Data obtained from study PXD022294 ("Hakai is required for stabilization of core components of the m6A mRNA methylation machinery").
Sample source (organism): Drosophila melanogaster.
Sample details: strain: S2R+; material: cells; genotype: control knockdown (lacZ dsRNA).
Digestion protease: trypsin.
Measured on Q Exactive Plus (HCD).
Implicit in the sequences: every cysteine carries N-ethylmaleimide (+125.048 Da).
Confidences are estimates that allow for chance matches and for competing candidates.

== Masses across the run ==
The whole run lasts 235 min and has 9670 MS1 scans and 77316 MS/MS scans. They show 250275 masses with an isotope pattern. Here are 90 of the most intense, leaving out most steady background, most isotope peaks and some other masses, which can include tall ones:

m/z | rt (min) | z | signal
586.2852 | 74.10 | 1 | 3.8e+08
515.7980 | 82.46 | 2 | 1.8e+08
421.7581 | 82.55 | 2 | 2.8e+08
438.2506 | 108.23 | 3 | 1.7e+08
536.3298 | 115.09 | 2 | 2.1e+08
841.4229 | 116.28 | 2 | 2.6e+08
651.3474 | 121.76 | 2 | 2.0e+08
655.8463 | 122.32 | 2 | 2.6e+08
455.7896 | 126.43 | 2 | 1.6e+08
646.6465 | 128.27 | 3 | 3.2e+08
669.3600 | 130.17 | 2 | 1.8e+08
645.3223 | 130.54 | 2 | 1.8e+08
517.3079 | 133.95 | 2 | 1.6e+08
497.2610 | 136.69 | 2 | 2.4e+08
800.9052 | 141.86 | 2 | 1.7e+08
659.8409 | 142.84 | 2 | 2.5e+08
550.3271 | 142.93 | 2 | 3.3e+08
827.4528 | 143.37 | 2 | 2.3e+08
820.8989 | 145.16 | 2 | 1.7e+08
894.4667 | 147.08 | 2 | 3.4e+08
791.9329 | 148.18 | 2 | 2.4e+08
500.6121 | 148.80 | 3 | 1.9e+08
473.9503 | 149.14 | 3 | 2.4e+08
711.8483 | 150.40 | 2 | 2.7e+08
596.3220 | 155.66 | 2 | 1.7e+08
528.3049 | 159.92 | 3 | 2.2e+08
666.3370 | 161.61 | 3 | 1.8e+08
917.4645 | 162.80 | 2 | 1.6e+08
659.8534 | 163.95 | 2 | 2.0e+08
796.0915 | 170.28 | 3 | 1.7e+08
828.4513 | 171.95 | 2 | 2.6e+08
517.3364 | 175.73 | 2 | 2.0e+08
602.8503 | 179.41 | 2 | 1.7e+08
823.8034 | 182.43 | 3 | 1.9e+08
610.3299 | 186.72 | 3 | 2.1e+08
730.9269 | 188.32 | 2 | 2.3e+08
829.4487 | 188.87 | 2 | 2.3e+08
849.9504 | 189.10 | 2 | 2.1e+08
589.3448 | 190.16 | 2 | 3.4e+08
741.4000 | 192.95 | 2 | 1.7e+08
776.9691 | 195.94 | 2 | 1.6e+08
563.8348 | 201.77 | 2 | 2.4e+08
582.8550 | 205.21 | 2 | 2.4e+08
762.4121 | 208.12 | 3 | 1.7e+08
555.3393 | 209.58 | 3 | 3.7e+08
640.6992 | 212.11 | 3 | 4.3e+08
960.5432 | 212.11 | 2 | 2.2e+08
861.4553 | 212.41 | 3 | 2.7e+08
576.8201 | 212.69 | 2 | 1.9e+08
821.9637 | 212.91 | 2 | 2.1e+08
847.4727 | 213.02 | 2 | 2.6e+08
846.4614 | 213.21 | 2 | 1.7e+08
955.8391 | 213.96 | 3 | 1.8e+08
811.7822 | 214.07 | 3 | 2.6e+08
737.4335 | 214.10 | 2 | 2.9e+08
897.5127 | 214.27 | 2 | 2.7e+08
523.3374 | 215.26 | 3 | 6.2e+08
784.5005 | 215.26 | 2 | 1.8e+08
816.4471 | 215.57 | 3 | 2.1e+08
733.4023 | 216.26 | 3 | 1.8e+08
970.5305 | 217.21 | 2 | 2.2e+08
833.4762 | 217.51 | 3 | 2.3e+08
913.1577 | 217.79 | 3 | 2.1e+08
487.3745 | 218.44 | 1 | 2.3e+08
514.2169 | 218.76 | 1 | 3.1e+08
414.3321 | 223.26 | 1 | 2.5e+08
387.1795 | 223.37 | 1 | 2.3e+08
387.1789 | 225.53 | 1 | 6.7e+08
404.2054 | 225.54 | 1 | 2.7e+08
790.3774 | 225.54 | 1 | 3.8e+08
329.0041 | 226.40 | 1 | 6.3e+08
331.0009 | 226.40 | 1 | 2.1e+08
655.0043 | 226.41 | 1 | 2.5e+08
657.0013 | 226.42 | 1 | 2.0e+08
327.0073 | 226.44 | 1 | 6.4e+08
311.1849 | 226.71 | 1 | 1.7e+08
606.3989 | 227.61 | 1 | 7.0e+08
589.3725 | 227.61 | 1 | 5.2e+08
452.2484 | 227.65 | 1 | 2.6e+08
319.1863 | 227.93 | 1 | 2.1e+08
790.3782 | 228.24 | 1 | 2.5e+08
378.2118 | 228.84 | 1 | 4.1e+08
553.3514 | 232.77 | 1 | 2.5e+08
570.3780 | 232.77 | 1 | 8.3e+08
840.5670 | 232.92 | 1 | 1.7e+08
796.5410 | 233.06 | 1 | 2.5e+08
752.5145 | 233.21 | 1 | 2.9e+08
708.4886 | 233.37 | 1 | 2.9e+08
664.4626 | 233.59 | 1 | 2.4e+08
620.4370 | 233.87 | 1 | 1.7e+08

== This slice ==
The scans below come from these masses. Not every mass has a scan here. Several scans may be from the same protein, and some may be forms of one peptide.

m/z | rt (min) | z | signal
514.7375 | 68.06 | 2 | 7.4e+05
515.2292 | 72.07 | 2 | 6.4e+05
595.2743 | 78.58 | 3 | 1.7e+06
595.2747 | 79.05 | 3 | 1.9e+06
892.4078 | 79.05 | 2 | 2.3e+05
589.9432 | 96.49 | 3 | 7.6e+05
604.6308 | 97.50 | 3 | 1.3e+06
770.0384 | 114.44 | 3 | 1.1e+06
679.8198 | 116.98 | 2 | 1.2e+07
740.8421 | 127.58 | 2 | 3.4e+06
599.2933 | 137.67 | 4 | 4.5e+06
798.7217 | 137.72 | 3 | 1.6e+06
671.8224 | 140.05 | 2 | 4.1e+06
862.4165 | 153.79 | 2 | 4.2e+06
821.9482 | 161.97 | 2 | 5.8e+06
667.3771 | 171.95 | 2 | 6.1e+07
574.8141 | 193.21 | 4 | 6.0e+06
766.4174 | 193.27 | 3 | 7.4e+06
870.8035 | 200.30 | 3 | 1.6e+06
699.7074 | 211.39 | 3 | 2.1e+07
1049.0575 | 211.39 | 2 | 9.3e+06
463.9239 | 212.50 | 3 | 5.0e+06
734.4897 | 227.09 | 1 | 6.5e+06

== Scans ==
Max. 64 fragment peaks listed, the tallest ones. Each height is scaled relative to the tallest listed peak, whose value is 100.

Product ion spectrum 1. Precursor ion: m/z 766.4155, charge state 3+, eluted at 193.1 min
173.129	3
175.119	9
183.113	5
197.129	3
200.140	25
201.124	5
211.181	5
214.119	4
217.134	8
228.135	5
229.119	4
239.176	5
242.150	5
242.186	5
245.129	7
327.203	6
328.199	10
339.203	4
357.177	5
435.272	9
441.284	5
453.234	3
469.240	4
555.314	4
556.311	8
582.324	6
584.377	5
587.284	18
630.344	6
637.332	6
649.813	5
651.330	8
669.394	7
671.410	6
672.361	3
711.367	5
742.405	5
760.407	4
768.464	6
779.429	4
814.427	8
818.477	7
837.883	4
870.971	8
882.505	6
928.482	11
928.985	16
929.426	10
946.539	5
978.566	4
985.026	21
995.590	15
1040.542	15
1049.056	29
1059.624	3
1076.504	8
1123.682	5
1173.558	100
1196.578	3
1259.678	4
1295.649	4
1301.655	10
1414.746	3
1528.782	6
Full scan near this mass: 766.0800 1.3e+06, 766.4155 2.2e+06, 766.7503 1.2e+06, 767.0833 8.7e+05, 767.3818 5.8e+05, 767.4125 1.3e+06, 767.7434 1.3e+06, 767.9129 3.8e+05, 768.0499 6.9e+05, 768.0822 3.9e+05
What it could be:
1. AKQLDIVNLKPFYESDLFR selected as M+1 [99%]
Marked peaks:
m/z 175.119: y(1)
m/z 435.272: y(3)
m/z 637.332: y(5)
m/z 1076.504: y(8)
m/z 1173.558: y(9)
m/z 587.284: y(9)++
m/z 1301.655: y(10)
m/z 651.330: y(10)++
m/z 1414.746: y(11)
m/z 1528.782: y(12)
m/z 814.427: y(13)++
m/z 870.971: y(14)++
m/z 928.482: y(15)++
m/z 985.026: y(16)++
m/z 1049.056: y(17)++
m/z 742.405: y(18)+++
m/z 200.140: b(2)
m/z 328.199: b(3)
m/z 441.284: b(4)
m/z 556.311: b(5)
m/z 669.394: b(6)
m/z 768.464: b(7)
m/z 882.505: b(8)
m/z 995.590: b(9)
m/z 1123.682: b(10)
m/z 1040.542: y(17)-NH3++
m/z 183.113: b(2)-NH3
m/z 978.566: b(9)-NH3
m/z 760.407: prec-NH3+++
m/z 201.124: int LD-CO
m/z 214.119: int VN
m/z 217.134: int PF-CO
m/z 228.135: int NL
m/z 229.119: int LD
m/z 242.150: int QL
m/z 242.186: int LK
m/z 245.129: int PF
m/z 327.203: int IVN
m/z 357.177: int QLD
m/z 928.985: y(15)++ iso1

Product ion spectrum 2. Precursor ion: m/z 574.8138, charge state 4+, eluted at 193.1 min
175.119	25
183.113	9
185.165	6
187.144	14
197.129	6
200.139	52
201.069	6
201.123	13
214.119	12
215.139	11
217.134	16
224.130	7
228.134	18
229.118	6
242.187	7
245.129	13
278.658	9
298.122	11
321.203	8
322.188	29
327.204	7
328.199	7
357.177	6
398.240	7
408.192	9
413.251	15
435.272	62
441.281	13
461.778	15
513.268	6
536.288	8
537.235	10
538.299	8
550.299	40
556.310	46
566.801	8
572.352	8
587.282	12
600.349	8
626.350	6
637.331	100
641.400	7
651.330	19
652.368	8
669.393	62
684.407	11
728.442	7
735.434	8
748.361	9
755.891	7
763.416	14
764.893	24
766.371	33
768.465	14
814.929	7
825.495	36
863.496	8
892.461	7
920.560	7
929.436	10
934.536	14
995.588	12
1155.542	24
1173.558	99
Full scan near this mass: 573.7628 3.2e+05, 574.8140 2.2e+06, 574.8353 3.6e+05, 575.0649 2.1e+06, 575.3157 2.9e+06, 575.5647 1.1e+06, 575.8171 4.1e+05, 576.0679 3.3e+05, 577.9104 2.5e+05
What it could be:
1. AKQLDIVNLKPFYESDLFR [99%]
Marked peaks:
m/z 175.119: y(1)
m/z 322.188: y(2)
m/z 435.272: y(3)
m/z 550.299: y(4)
m/z 637.331: y(5)
m/z 766.371: y(6)
m/z 929.436: y(7)
m/z 1173.558: y(9)
m/z 587.282: y(9)++
m/z 651.330: y(10)++
m/z 764.893: y(12)++
m/z 200.139: b(2)
m/z 328.199: b(3)
m/z 441.281: b(4)
m/z 556.310: b(5)
m/z 278.658: b(5)++
m/z 669.393: b(6)
m/z 768.465: b(7)
m/z 995.588: b(9)
m/z 684.407: b(12)++
m/z 748.361: y(6)-H2O
m/z 1155.542: y(9)-H2O
m/z 755.891: y(12)-H2O++
m/z 183.113: b(2)-NH3
m/z 538.299: b(5)-H2O
m/z 652.368: b(6)-NH3
m/z 641.400: a(6)
m/z 201.123: int LD-CO
m/z 214.119: int VN
m/z 217.134: int PF-CO
m/z 228.134: int NL
m/z 229.118: int LD
m/z 242.187: int LK
m/z 245.129: int PF
m/z 327.204: int IVN
m/z 357.177: int QLD
m/z 408.192: int PFY
m/z 536.288: int KPFY
m/z 537.235: int PFYE

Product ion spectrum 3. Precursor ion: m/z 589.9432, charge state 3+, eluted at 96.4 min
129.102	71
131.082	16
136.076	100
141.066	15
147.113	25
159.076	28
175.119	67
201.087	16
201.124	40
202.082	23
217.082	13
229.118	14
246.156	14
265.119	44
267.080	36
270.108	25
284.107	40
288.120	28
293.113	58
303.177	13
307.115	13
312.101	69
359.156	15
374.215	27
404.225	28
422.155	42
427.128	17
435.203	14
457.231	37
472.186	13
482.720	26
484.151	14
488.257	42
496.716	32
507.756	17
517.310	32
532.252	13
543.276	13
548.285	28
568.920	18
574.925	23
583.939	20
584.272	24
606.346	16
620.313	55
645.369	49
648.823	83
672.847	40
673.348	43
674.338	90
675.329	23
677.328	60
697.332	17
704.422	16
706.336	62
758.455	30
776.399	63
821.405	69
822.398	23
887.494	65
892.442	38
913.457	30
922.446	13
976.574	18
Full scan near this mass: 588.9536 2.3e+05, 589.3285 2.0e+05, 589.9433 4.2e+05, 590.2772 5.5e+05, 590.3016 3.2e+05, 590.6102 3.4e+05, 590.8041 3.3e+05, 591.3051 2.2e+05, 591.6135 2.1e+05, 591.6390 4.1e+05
What it could be:
1. CKDGPGATHVEIMER [99%]
Marked peaks:
m/z 175.119: y(1)
m/z 435.203: y(3)
m/z 548.285: y(4)
m/z 677.328: y(5)
m/z 776.399: y(6)
m/z 913.457: y(7)
m/z 457.231: y(7)++
m/z 507.756: y(8)++
m/z 543.276: y(9)++
m/z 620.313: y(11)++
m/z 648.823: y(12)++
m/z 706.336: y(13)++
m/z 472.186: b(3)
m/z 496.716: b(9)++
m/z 697.332: y(13)-H2O++
m/z 583.939: prec-H2O+++
m/z 584.272: prec-NH3+++
m/z 270.108: int DGP
Looks chimeric with: YEELQITAGR/2 at m/z 590.30, with b(2) 293.113, y(3) 303.177, y(4) 404.225, b(3) 422.155, y(5) 517.310, y(6) 645.369, y(7) 758.455, y(8) 887.494

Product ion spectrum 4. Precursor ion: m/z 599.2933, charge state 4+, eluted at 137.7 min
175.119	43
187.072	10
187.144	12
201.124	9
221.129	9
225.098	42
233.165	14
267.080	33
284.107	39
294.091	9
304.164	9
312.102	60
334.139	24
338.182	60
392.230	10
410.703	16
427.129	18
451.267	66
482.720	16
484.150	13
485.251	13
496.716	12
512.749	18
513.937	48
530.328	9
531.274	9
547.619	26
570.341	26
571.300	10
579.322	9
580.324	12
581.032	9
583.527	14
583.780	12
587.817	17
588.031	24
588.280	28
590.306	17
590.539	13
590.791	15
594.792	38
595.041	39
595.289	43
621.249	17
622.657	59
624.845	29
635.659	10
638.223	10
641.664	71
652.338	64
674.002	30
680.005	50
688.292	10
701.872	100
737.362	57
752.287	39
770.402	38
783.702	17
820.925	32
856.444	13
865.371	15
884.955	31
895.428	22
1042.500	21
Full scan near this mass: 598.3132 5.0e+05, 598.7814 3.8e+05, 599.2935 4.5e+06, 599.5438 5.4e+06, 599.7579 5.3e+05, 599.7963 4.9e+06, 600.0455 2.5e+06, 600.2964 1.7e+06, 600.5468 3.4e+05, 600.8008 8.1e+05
Against scan 3, this peptide measures about 626.34 Da heavier. Shared peaks include that scan's b(9)++ and y(1). Shifted by that mass, divided by the ion's charge: scan 3's y(7)++ to 770.402 (y(12)++ here), y(8)++ to 820.925 (y(13)++ here), y(9)++ to 856.444 (y(14)++ here).
What it could be:
1. CKDGPGATHVEIMERDLIER [99%]
Marked peaks:
m/z 175.119: y(1)
m/z 304.164: y(2)
m/z 530.328: y(4)
m/z 531.274: y(8)++
m/z 587.817: y(9)++
m/z 652.338: y(10)++
m/z 701.872: y(11)++
m/z 770.402: y(12)++
m/z 513.937: y(12)+++
m/z 820.925: y(13)++
m/z 547.619: y(13)+++
m/z 856.444: y(14)++
m/z 571.300: y(14)+++
m/z 884.955: y(15)++
m/z 590.306: y(15)+++
m/z 622.657: y(16)+++
m/z 641.664: y(17)+++
m/z 680.005: y(18)+++
m/z 496.716: b(9)++
m/z 392.230: y(6)-H2O++
m/z 594.792: prec-H2O++++
m/z 595.041: prec-NH3++++
m/z 338.182: int THV
m/z 595.289: prec-NH3++++ iso1

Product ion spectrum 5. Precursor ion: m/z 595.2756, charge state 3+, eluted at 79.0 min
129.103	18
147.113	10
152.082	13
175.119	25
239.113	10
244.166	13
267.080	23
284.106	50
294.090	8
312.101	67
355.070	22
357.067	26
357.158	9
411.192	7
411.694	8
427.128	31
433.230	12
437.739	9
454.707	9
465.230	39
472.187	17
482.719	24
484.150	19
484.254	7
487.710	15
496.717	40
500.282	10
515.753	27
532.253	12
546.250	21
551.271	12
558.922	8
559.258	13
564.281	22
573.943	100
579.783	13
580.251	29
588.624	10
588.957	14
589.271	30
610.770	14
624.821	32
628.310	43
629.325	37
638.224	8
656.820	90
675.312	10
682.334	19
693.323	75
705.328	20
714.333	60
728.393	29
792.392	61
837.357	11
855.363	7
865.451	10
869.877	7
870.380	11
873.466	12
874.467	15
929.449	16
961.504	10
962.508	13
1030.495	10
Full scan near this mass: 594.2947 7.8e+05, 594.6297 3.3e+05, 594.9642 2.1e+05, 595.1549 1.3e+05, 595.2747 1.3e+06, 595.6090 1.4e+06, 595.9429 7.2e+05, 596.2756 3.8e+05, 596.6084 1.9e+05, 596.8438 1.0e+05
Relative to scan 3, this peptide measures about 16.00 Da heavier. Recurring here: that scan's b(3), b(9)++ and y(1). Shifted by that mass, divided by the ion's charge: that scan's y(4) to 564.281, y(5) to 693.323, y(6) to 792.392, y(7) to 929.449, y(7)++ to 465.230.
What it could be:
1. CKDGPGATHVEIM[Oxidation]ER [99%]
Marked peaks:
m/z 175.119: y(1)
m/z 564.281: y(4)
m/z 693.323: y(5)
m/z 792.392: y(6)
m/z 929.449: y(7)
m/z 465.230: y(7)++
m/z 1030.495: y(8)
m/z 515.753: y(8)++
m/z 551.271: y(9)++
m/z 579.783: y(10)++
m/z 628.310: y(11)++
m/z 656.820: y(12)++
m/z 714.333: y(13)++
m/z 357.158: b(2)
m/z 472.187: b(3)
m/z 855.363: b(8)
m/z 496.717: b(9)++
m/z 546.250: b(10)++
m/z 610.770: b(11)++
m/z 500.282: y(4)-CH4SO
m/z 629.325: y(5)-CH4SO
m/z 675.312: y(5)-H2O
m/z 728.393: y(6)-CH4SO
m/z 865.451: y(7)-CH4SO
m/z 433.230: y(7)-CH4SO++
m/z 624.821: y(12)-CH4SO++
m/z 682.334: y(13)-CH4SO++
m/z 705.328: y(13)-H2O++
m/z 837.357: b(8)-H2O
m/z 487.710: b(9)-H2O++
m/z 573.943: prec-CH4SO+++
m/z 589.271: prec-H2O+++
m/z 239.113: int TH

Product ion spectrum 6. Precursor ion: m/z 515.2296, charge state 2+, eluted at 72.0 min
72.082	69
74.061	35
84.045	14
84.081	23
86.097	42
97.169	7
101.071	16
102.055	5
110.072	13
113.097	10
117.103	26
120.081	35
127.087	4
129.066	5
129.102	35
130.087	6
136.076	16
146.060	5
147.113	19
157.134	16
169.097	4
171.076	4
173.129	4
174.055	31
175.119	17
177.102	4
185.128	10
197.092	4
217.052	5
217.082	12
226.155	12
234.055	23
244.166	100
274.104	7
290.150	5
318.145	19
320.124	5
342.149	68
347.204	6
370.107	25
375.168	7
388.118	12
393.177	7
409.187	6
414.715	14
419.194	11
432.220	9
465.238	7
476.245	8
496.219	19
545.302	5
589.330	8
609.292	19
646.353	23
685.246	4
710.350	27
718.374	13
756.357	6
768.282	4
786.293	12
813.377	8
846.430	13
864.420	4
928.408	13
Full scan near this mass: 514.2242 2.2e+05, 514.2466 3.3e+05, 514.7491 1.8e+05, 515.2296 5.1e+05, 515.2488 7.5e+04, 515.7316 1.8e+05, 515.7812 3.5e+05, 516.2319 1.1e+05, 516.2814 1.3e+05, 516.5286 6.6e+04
What it could be:
1. TN[Deamidated]GFSYDPK [99%]
Marked peaks:
m/z 147.113: y(1)
m/z 244.166: y(2)
m/z 609.292: y(5)
m/z 756.357: y(6)
m/z 813.377: y(7)
m/z 928.408: y(8)
m/z 217.082: b(2)
m/z 274.104: b(3)
m/z 786.293: b(7)
m/z 129.102: y(1)-H2O
m/z 130.087: y(1)-NH3
m/z 226.155: y(2)-H2O
m/z 768.282: b(7)-H2O
m/z 74.061: a(1)
m/z 320.124: int N[Deamidated]GF
m/z 84.081: immonium K-NH3
m/z 120.081: immonium F
m/z 136.076: immonium Y

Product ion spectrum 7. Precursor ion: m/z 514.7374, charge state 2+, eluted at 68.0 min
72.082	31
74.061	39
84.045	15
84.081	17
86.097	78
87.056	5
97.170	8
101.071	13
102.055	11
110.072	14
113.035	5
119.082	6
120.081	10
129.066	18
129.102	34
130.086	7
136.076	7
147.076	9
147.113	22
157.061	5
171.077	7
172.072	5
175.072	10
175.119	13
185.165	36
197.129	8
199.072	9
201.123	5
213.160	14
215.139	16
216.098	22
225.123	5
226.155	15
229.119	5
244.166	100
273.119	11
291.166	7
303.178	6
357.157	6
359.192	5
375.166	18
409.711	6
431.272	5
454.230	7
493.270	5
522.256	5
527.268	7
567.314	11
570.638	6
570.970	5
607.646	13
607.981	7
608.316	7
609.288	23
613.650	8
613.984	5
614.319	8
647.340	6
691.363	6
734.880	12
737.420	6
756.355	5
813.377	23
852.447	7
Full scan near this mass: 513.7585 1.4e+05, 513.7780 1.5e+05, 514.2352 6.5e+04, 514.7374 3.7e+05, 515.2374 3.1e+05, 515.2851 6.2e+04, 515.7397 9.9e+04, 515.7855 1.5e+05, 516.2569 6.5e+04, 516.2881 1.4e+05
Against scan 6, this peptide measures about 0.98 Da lighter. Recurring here: scan 6's y(1), y(2), y(5), y(6) and y(7). Moved by the same mass: scan 6's b(2) to 216.098, b(3) to 273.119.
What it could be:
1. TNGFSYDPK [99%]
Marked peaks:
m/z 147.113: y(1)
m/z 244.166: y(2)
m/z 359.192: y(3)
m/z 522.256: y(4)
m/z 609.288: y(5)
m/z 756.355: y(6)
m/z 813.377: y(7)
m/z 216.098: b(2)
m/z 273.119: b(3)
m/z 129.102: y(1)-H2O
m/z 130.086: y(1)-NH3
m/z 226.155: y(2)-H2O
m/z 199.072: b(2)-NH3
m/z 74.061: a(1)
m/z 84.081: immonium K-NH3
m/z 87.056: immonium N
m/z 120.081: immonium F
m/z 136.076: immonium Y

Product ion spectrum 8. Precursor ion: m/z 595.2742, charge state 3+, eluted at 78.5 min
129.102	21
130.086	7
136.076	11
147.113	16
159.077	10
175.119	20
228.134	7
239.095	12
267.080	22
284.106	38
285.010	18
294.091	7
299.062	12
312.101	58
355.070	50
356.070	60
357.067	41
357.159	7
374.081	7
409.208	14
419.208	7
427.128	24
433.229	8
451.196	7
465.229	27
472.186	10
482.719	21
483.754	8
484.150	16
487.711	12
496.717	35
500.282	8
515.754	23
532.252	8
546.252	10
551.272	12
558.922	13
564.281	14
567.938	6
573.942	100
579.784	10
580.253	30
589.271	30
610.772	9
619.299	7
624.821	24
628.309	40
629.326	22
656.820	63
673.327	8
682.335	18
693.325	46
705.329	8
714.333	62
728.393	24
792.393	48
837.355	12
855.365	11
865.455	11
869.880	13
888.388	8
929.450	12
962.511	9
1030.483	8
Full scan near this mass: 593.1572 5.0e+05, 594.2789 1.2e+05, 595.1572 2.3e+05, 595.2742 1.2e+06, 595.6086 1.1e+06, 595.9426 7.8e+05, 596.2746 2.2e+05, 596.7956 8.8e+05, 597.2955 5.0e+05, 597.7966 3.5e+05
The same precursor as scan 5 and at about the same time. Recurring here: scan 5's y(7), y(7)++, y(8)++, y(9)++, y(10)++, y(11)++, y(12)++ and y(13)++.
What it could be:
1. CKDGPGATHVEIM[Oxidation]ER [99%]
Marked peaks:
m/z 175.119: y(1)
m/z 451.196: y(3)
m/z 564.281: y(4)
m/z 693.325: y(5)
m/z 792.393: y(6)
m/z 929.450: y(7)
m/z 465.229: y(7)++
m/z 515.754: y(8)++
m/z 551.272: y(9)++
m/z 579.784: y(10)++
m/z 628.309: y(11)++
m/z 656.820: y(12)++
m/z 714.333: y(13)++
m/z 357.159: b(2)
m/z 472.186: b(3)
m/z 855.365: b(8)
m/z 496.717: b(9)++
m/z 546.252: b(10)++
m/z 610.772: b(11)++
m/z 500.282: y(4)-CH4SO
m/z 629.326: y(5)-CH4SO
m/z 728.393: y(6)-CH4SO
m/z 865.455: y(7)-CH4SO
m/z 433.229: y(7)-CH4SO++
m/z 483.754: y(8)-CH4SO++
m/z 619.299: y(11)-H2O++
m/z 624.821: y(12)-CH4SO++
m/z 682.335: y(13)-CH4SO++
m/z 705.329: y(13)-H2O++
m/z 837.355: b(8)-H2O
m/z 487.711: b(9)-H2O++
m/z 573.942: prec-CH4SO+++
m/z 589.271: prec-H2O+++

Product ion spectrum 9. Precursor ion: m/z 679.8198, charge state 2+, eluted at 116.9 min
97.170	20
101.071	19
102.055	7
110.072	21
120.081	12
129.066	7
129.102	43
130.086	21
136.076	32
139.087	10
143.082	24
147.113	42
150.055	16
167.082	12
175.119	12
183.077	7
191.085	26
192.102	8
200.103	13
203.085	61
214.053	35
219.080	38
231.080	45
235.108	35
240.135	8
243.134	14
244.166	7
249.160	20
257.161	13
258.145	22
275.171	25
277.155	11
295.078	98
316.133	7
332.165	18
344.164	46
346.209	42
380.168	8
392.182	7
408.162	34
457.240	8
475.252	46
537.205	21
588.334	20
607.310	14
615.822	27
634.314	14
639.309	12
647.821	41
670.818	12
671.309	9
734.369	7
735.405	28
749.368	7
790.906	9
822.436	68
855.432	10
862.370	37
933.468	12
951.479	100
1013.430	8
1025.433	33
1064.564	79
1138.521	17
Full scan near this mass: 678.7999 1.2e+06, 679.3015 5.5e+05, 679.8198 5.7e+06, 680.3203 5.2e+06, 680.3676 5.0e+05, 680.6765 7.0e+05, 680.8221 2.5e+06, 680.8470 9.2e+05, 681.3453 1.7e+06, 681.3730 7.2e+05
What it could be:
1. M[Oxidation]M[Oxidation]LESFIEAQK [99%]
Marked peaks:
m/z 147.113: y(1)
m/z 275.171: y(2)
m/z 346.209: y(3)
m/z 475.252: y(4)
m/z 588.334: y(5)
m/z 735.405: y(6)
m/z 822.436: y(7)
m/z 951.479: y(8)
m/z 1064.564: y(9)
m/z 295.078: b(2)
m/z 408.162: b(3)
m/z 537.205: b(4)
m/z 1013.430: b(8)
m/z 129.102: y(1)-H2O
m/z 130.086: y(1)-NH3
m/z 257.161: y(2)-H2O
m/z 258.145: y(2)-NH3
m/z 457.240: y(4)-H2O
m/z 933.468: y(8)-H2O
m/z 231.080: b(2)-CH4SO
m/z 344.164: b(3)-CH4SO
m/z 380.168: a(3)
m/z 647.821: prec-CH4SO++
m/z 670.818: prec-H2O++
m/z 671.309: prec-NH3++
m/z 200.103: int AQ
m/z 235.108: int SF
m/z 243.134: int LE
m/z 101.071: immonium Q
m/z 102.055: immonium E
m/z 120.081: immonium F

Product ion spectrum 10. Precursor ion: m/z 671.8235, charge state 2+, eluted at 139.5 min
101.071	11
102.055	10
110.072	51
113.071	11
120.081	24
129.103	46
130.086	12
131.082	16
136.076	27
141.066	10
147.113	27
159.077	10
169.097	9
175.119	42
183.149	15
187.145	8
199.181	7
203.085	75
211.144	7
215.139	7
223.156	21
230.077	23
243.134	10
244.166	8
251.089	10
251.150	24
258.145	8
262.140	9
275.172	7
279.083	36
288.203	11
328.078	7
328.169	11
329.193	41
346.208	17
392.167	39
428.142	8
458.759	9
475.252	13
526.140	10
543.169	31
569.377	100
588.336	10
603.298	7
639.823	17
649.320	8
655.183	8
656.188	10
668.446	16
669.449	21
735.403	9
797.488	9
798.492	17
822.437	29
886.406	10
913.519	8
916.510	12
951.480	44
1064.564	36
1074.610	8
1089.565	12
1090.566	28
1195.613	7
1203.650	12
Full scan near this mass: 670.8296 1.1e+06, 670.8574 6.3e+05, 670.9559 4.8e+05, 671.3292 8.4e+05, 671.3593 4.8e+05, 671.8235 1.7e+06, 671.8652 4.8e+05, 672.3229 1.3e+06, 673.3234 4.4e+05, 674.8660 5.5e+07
Relative to scan 9, the neutral mass is about 15.99 Da lighter. The peaks in common include scan 9's y(2), y(3), y(4), y(5), y(6), y(7), y(8) and y(9). Moved by the same mass: scan 9's b(2) to 279.083, b(3) to 392.167.
What it could be:
1. M[Oxidation]MLESFIEAQK [75%]
2. MM[Oxidation]LESFIEAQK [20%]
The fragments leave the site open.
Marked peaks for the leading candidate:
m/z 147.113: y(1)
m/z 275.172: y(2)
m/z 346.208: y(3)
m/z 475.252: y(4)
m/z 588.336: y(5)
m/z 735.403: y(6)
m/z 822.437: y(7)
m/z 951.480: y(8)
m/z 1064.564: y(9)
m/z 1195.613: y(10)
m/z 279.083: b(2)
m/z 392.167: b(3)
m/z 129.103: y(1)-H2O
m/z 130.086: y(1)-NH3
m/z 258.145: y(2)-NH3
m/z 328.169: b(3)-CH4SO
m/z 251.089: a(2)
m/z 639.823: prec-CH4SO++
m/z 101.071: immonium Q
m/z 102.055: immonium E
m/z 120.081: immonium F

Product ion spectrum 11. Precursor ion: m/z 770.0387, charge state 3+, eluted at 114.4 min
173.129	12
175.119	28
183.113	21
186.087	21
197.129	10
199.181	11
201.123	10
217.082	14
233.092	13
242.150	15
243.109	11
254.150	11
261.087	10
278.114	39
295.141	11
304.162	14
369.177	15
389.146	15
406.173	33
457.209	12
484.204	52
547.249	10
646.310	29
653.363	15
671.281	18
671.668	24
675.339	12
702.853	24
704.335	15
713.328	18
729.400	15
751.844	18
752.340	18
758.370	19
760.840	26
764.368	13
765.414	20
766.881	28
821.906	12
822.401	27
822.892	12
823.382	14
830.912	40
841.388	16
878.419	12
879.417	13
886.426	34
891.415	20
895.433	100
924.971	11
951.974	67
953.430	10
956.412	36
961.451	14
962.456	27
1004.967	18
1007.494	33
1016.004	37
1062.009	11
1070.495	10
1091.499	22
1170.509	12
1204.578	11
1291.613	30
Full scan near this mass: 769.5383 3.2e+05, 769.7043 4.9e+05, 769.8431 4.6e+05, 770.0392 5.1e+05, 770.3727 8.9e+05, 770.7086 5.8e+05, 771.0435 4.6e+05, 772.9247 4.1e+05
What it could be:
1. YNQLEQQLSLEASEKNEER [99%]
Marked peaks:
m/z 175.119: y(1)
m/z 304.162: y(2)
m/z 547.249: y(4)
m/z 675.339: y(5)
m/z 891.415: y(7)
m/z 962.456: y(8)
m/z 1091.499: y(9)
m/z 1204.578: y(10)
m/z 1291.613: y(11)
m/z 646.310: y(11)++
m/z 702.853: y(12)++
m/z 766.881: y(13)++
m/z 830.912: y(14)++
m/z 895.433: y(15)++
m/z 951.974: y(16)++
m/z 1016.004: y(17)++
m/z 278.114: b(2)
m/z 406.173: b(3)
m/z 758.370: y(13)-NH3++
m/z 821.906: y(14)-H2O++
m/z 822.401: y(14)-NH3++
m/z 886.426: y(15)-H2O++
m/z 1007.494: y(17)-NH3++
m/z 261.087: b(2)-NH3
m/z 389.146: b(3)-NH3
m/z 764.368: prec-NH3+++
m/z 173.129: int LS-CO
m/z 183.113: int LS-H2O
m/z 201.123: int LS
m/z 217.082: int SE
m/z 242.150: int QL
m/z 243.109: int NQ

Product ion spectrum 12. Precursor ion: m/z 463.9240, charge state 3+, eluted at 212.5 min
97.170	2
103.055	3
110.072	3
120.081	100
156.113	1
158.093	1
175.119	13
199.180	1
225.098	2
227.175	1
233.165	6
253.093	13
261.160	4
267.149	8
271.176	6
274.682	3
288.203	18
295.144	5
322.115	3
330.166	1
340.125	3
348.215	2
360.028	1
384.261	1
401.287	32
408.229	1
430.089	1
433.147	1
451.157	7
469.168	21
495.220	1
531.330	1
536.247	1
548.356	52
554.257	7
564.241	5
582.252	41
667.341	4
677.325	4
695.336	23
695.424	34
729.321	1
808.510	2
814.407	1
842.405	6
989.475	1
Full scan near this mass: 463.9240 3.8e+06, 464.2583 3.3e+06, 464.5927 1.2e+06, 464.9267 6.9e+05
What it could be:
1. DHSELLFFILR [99%]
Marked peaks:
m/z 175.119: y(1)
m/z 288.203: y(2)
m/z 401.287: y(3)
m/z 548.356: y(4)
m/z 274.682: y(4)++
m/z 695.424: y(5)
m/z 348.215: y(5)++
m/z 808.510: y(6)
m/z 253.093: b(2)
m/z 340.125: b(3)
m/z 469.168: b(4)
m/z 582.252: b(5)
m/z 695.336: b(6)
m/z 842.405: b(7)
m/z 989.475: b(8)
m/z 158.093: y(1)-NH3
m/z 271.176: y(2)-NH3
m/z 384.261: y(3)-NH3
m/z 531.330: y(4)-NH3
m/z 322.115: b(3)-H2O
m/z 451.157: b(4)-H2O
m/z 564.241: b(5)-H2O
m/z 677.325: b(6)-H2O
m/z 225.098: a(2)
m/z 554.257: a(5)
m/z 667.341: a(6)
m/z 814.407: a(7)
m/z 199.180: int LL-CO
m/z 227.175: int LL
m/z 233.165: int LF-CO
m/z 261.160: int LF
m/z 267.149: int FF-CO
m/z 295.144: int FF
m/z 330.166: int SEL
m/z 408.229: int LFF
m/z 110.072: immonium H
m/z 120.081: immonium F

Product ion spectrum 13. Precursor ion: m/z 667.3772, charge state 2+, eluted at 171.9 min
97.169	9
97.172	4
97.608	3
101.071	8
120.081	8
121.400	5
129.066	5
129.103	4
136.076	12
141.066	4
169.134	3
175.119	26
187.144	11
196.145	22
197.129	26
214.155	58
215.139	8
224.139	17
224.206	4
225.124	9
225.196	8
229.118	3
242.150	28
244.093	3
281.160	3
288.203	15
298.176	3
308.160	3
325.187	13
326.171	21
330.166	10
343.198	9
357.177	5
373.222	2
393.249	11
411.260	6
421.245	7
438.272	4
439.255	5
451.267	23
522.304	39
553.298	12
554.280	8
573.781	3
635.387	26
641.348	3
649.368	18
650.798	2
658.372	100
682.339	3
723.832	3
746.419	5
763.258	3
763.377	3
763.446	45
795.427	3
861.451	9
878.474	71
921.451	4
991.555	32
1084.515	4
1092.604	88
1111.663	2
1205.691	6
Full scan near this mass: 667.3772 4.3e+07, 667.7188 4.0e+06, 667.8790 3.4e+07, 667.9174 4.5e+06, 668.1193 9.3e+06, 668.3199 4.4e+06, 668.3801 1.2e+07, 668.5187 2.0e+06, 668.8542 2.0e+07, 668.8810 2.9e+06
What it could be:
1. QLTLDQLAYIR [99%]
Marked peaks:
m/z 175.119: y(1)
m/z 288.203: y(2)
m/z 451.267: y(3)
m/z 522.304: y(4)
m/z 635.387: y(5)
m/z 763.446: y(6)
m/z 878.474: y(7)
m/z 991.555: y(8)
m/z 1092.604: y(9)
m/z 1205.691: y(10)
m/z 242.150: b(2)
m/z 343.198: b(3)
m/z 746.419: y(6)-NH3
m/z 861.451: y(7)-NH3
m/z 224.139: b(2)-H2O
m/z 225.124: b(2)-NH3
m/z 325.187: b(3)-H2O
m/z 326.171: b(3)-NH3
m/z 438.272: b(4)-H2O
m/z 439.255: b(4)-NH3
m/z 553.298: b(5)-H2O
m/z 554.280: b(5)-NH3
m/z 682.339: b(6)-NH3
m/z 795.427: b(7)-NH3
m/z 101.071: a(1)
m/z 214.155: a(2)
m/z 658.372: prec-H2O++
m/z 187.144: int LT-CO
m/z 197.129: int LT-H2O
m/z 215.139: int LT
m/z 229.118: int LD
m/z 244.093: int DQ
m/z 330.166: int TLD
m/z 357.177: int LDQ
m/z 136.076: immonium Y

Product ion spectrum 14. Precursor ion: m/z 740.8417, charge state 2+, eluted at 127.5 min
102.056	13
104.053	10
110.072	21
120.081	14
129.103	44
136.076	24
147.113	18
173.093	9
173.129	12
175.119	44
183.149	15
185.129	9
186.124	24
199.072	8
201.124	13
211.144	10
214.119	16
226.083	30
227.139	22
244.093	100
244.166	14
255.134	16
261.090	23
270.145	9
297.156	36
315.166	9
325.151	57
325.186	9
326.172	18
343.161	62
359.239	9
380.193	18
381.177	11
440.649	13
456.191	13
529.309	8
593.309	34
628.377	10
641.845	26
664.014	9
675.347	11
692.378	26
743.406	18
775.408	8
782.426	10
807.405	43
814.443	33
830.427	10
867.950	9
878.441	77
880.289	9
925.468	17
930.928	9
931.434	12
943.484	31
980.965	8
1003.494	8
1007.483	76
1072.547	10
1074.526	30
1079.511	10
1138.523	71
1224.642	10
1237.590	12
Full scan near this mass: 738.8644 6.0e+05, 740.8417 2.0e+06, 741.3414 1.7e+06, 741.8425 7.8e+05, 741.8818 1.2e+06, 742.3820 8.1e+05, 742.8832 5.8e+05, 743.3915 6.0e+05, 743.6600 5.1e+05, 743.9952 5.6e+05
What it could be:
1. ENVMEADVSM[Oxidation]AIR [99%]
Marked peaks:
m/z 175.119: y(1)
m/z 359.239: y(3)
m/z 593.309: y(5)
m/z 692.378: y(6)
m/z 807.405: y(7)
m/z 878.441: y(8)
m/z 1007.483: y(9)
m/z 1138.523: y(10)
m/z 1237.590: y(11)
m/z 244.093: b(2)
m/z 343.161: b(3)
m/z 529.309: y(5)-CH4SO
m/z 628.377: y(6)-CH4SO
m/z 675.347: y(6)-NH3
m/z 743.406: y(7)-CH4SO
m/z 814.443: y(8)-CH4SO
m/z 943.484: y(9)-CH4SO
m/z 1074.526: y(10)-CH4SO
m/z 226.083: b(2)-H2O
m/z 325.151: b(3)-H2O
m/z 456.191: b(4)-H2O
m/z 102.056: a(1)
m/z 315.166: a(3)
m/z 185.129: int AI
m/z 186.124: int NV-CO
m/z 214.119: int NV
m/z 261.090: int ME
m/z 104.053: immonium M

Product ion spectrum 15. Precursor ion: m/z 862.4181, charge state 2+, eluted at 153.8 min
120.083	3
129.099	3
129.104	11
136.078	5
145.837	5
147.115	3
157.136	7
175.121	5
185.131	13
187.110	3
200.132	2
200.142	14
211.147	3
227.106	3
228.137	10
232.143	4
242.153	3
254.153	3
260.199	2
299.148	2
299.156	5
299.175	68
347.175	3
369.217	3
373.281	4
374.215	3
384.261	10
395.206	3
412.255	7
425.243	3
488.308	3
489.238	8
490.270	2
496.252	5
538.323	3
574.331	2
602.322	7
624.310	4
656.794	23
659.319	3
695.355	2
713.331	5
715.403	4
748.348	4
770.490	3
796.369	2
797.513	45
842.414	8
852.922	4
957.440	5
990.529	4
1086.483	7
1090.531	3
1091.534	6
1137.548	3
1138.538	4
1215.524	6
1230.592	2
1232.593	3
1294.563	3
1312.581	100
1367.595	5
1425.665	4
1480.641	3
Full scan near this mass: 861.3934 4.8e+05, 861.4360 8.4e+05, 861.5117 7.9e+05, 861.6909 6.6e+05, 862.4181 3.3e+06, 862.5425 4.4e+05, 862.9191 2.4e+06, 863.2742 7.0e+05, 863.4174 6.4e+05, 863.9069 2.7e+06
What it could be:
1. ALNLPEEDFAQTYGR [99%]
Marked peaks:
m/z 175.121: y(1)
m/z 232.143: y(2)
m/z 395.206: y(3)
m/z 496.252: y(4)
m/z 624.310: y(5)
m/z 695.355: y(6)
m/z 842.414: y(7)
m/z 957.440: y(8)
m/z 1086.483: y(9)
m/z 1215.524: y(10)
m/z 1312.581: y(11)
m/z 656.794: y(11)++
m/z 1425.665: y(12)
m/z 713.331: y(12)++
m/z 185.131: b(2)
m/z 299.175: b(3)
m/z 412.255: b(4)
m/z 1294.563: y(11)-H2O
m/z 157.136: a(2)
m/z 384.261: a(4)
m/z 120.083: immonium F
m/z 136.078: immonium Y

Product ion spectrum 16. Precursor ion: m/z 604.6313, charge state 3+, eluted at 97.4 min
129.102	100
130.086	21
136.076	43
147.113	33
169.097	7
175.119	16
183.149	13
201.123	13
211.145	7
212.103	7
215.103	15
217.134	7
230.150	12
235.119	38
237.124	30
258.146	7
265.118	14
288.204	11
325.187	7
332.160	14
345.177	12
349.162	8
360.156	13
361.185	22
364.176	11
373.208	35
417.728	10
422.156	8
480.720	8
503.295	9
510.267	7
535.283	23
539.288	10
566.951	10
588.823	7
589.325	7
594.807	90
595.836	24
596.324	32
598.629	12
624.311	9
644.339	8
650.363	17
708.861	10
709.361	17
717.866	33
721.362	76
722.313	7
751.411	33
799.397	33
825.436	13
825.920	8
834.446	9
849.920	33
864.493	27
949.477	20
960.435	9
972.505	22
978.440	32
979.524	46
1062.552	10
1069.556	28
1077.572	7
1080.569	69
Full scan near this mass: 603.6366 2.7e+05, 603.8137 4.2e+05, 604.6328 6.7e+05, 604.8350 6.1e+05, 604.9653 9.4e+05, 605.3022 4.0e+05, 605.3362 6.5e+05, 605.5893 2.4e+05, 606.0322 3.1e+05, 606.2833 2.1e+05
What it could be:
1. [Acetyl]-ATYEEVKDIPNHPEK [99%]
Marked peaks:
m/z 147.113: y(1)
m/z 373.208: y(3)
m/z 510.267: y(4)
m/z 624.311: y(5)
m/z 721.362: y(6)
m/z 361.185: y(6)++
m/z 834.446: y(7)
m/z 417.728: y(7)++
m/z 949.477: y(8)
m/z 1077.572: y(9)
m/z 539.288: y(9)++
m/z 588.823: y(10)++
m/z 717.866: y(12)++
m/z 799.397: y(13)++
m/z 849.920: y(14)++
m/z 566.951: y(14)+++
m/z 215.103: b(2)
m/z 978.440: b(8)
m/z 129.102: y(1)-H2O
m/z 130.086: y(1)-NH3
m/z 258.146: y(2)-H2O
m/z 644.339: y(11)-H2O++
m/z 708.861: y(12)-H2O++
m/z 360.156: b(3)-H2O
m/z 960.435: b(8)-H2O
m/z 480.720: b(8)-H2O++
m/z 598.629: prec-H2O+++
m/z 325.187: int IPN
m/z 349.162: int PNH
m/z 422.156: int YEE
m/z 136.076: immonium Y
m/z 589.325: y(10)++ iso1
m/z 709.361: y(12)-H2O++ iso1

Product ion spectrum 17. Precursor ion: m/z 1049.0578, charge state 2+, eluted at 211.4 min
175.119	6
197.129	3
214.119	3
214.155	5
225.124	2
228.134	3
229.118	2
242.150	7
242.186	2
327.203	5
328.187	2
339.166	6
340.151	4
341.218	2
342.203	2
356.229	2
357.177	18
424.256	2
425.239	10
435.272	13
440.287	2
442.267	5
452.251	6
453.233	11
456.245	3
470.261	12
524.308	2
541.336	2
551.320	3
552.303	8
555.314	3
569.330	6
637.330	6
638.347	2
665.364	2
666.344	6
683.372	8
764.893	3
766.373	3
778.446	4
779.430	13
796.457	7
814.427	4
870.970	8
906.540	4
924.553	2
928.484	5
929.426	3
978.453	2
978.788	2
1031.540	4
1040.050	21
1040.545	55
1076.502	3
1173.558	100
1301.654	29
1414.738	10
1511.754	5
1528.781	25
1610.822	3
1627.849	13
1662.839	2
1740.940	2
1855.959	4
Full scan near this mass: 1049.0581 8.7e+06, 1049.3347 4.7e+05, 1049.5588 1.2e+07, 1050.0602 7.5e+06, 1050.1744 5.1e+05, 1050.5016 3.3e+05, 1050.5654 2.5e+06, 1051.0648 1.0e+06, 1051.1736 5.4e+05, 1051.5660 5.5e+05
Against scan 2, this peptide measures about 199.13 Da lighter. Shared peaks include that scan's y(1), y(3), y(5), y(6), y(9) and y(12)++. Shifted by that mass: scan 2's b(4) to 242.150 (b(2) here), b(5) to 357.177 (b(3) here), b(6) to 470.261 (b(4) here), b(7) to 569.330 (b(5) here), b(9) to 796.457 (b(7) here).
What it could be:
1. QLDIVNLKPFYESDLFR [99%]
Marked peaks:
m/z 175.119: y(1)
m/z 435.272: y(3)
m/z 637.330: y(5)
m/z 766.373: y(6)
m/z 1076.502: y(8)
m/z 1173.558: y(9)
m/z 1301.654: y(10)
m/z 1414.738: y(11)
m/z 1528.781: y(12)
m/z 764.893: y(12)++
m/z 1627.849: y(13)
m/z 814.427: y(13)++
m/z 1740.940: y(14)
m/z 870.970: y(14)++
m/z 1855.959: y(15)
m/z 928.484: y(15)++
m/z 242.150: b(2)
m/z 357.177: b(3)
m/z 470.261: b(4)
m/z 569.330: b(5)
m/z 683.372: b(6)
m/z 796.457: b(7)
m/z 924.553: b(8)
m/z 1662.839: b(14)
m/z 1511.754: y(12)-NH3
m/z 1610.822: y(13)-NH3
m/z 225.124: b(2)-NH3
m/z 339.166: b(3)-H2O
m/z 340.151: b(3)-NH3
m/z 452.251: b(4)-H2O
m/z 453.233: b(4)-NH3
m/z 551.320: b(5)-H2O
m/z 552.303: b(5)-NH3
m/z 665.364: b(6)-H2O
m/z 666.344: b(6)-NH3
m/z 778.446: b(7)-H2O
m/z 779.430: b(7)-NH3
m/z 906.540: b(8)-H2O
m/z 214.155: a(2)
m/z 442.267: a(4)
m/z 541.336: a(5)
m/z 1040.050: prec-H2O++
m/z 1040.545: prec-NH3++
m/z 214.119: int VN
m/z 228.134: int NL
m/z 229.118: int LD
m/z 242.186: int LK
m/z 327.203: int IVN
m/z 328.187: int DIV
m/z 342.203: int LDI
m/z 356.229: int NLK
m/z 440.287: int IVNL

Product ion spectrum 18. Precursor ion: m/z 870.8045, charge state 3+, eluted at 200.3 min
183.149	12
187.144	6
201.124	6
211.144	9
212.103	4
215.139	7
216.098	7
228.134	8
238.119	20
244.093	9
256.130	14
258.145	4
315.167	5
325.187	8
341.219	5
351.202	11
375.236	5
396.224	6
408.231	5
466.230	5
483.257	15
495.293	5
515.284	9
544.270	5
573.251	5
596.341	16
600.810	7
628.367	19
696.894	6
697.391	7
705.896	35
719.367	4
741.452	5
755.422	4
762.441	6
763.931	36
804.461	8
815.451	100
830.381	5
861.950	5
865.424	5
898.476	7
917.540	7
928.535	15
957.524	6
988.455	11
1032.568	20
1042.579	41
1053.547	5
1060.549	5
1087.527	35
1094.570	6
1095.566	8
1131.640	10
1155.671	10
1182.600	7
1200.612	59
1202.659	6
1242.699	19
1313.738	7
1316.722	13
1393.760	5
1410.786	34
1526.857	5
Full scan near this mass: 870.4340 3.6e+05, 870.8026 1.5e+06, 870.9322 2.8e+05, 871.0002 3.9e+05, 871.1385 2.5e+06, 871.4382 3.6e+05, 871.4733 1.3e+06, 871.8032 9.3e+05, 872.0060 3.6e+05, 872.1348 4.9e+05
What it could be:
1. NESELKETGVLPASINIPLSELEK [99%]
Marked peaks:
m/z 815.451: y(7)
m/z 408.231: y(7)++
m/z 928.535: y(8)
m/z 1042.579: y(9)
m/z 1155.671: y(10)
m/z 1242.699: y(11)
m/z 1313.738: y(12)
m/z 1410.786: y(13)
m/z 705.896: y(13)++
m/z 762.441: y(14)++
m/z 244.093: b(2)
m/z 573.251: b(5)
m/z 830.381: b(7)
m/z 988.455: b(9)
m/z 1087.527: b(10)
m/z 544.270: b(10)++
m/z 1200.612: b(11)
m/z 600.810: b(11)++
m/z 898.476: b(17)++
m/z 258.145: y(2)-H2O
m/z 1393.760: y(13)-NH3
m/z 696.894: y(13)-H2O++
m/z 697.391: y(13)-NH3++
m/z 1131.640: y(21)-H2O++
m/z 1182.600: b(11)-H2O
m/z 719.367: b(14)-H2O++
m/z 216.098: a(2)
m/z 183.149: int LP-CO
m/z 201.124: int SI
m/z 211.144: int LP
m/z 228.134: int IN
m/z 238.119: int PAS-H2O
m/z 256.130: int PAS
m/z 315.167: int SIN
m/z 325.187: int NIP
m/z 341.219: int INI
m/z 483.257: int PASIN
m/z 596.341: int PASINI

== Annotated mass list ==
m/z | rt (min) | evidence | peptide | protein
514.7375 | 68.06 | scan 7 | TNGFSYDPK | Mcm2
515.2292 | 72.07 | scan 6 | TN[Deamidated]GFSYDPK | Mcm2
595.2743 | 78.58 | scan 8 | CKDGPGATHVEIM[Oxidation]ER | Mcm2
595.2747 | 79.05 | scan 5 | CKDGPGATHVEIM[Oxidation]ER | Mcm2
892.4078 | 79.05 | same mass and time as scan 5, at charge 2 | CKDGPGATHVEIM[Oxidation]ER | Mcm2
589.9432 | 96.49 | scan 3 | CKDGPGATHVEIMER | Mcm2
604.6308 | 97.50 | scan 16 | [Acetyl]-ATYEEVKDIPNHPEK | Tst1
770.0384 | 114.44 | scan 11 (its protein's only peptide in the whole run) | YNQLEQQLSLEASEKNEER | Golgin104 (rests on one peptide)
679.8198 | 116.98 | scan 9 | M[Oxidation]M[Oxidation]LESFIEAQK | Mcm2
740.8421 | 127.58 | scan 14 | ENVMEADVSM[Oxidation]AIR | Mcm2
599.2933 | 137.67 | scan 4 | CKDGPGATHVEIMERDLIER | Mcm2
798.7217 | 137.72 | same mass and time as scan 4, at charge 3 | CKDGPGATHVEIMERDLIER | Mcm2
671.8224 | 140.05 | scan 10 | M[Oxidation]MLESFIEAQK (site uncertain) | Mcm2
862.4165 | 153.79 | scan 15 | ALNLPEEDFAQTYGR | Tst1
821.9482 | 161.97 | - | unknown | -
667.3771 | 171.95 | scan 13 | QLTLDQLAYIR | Mcm2
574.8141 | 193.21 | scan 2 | AKQLDIVNLKPFYESDLFR | Mcm2
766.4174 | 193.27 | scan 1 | AKQLDIVNLKPFYESDLFR selected as M+1 | Mcm2
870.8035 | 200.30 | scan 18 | NESELKETGVLPASINIPLSELEK | Tst1
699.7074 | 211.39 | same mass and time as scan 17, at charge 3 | QLDIVNLKPFYESDLFR | Mcm2
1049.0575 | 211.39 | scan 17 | QLDIVNLKPFYESDLFR | Mcm2
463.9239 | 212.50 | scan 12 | DHSELLFFILR | Mcm2
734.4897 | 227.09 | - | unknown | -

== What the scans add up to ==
- Scans 1, 2, 3, 4, 5, 6, 7, 8, 9, 10, 12, 13, 14 and 17: 9 peptides of DNA replication licensing factor Mcm2 (Mcm2, P49735). These scans cover residues 761-784 and 804-873 of its 887 residues.
- Scans 15, 16 and 18: 3 peptides of Sulfurtransferase (Tst1, Q9VG33). These scans cover residues 2-16 and 23-61 of its 110 residues.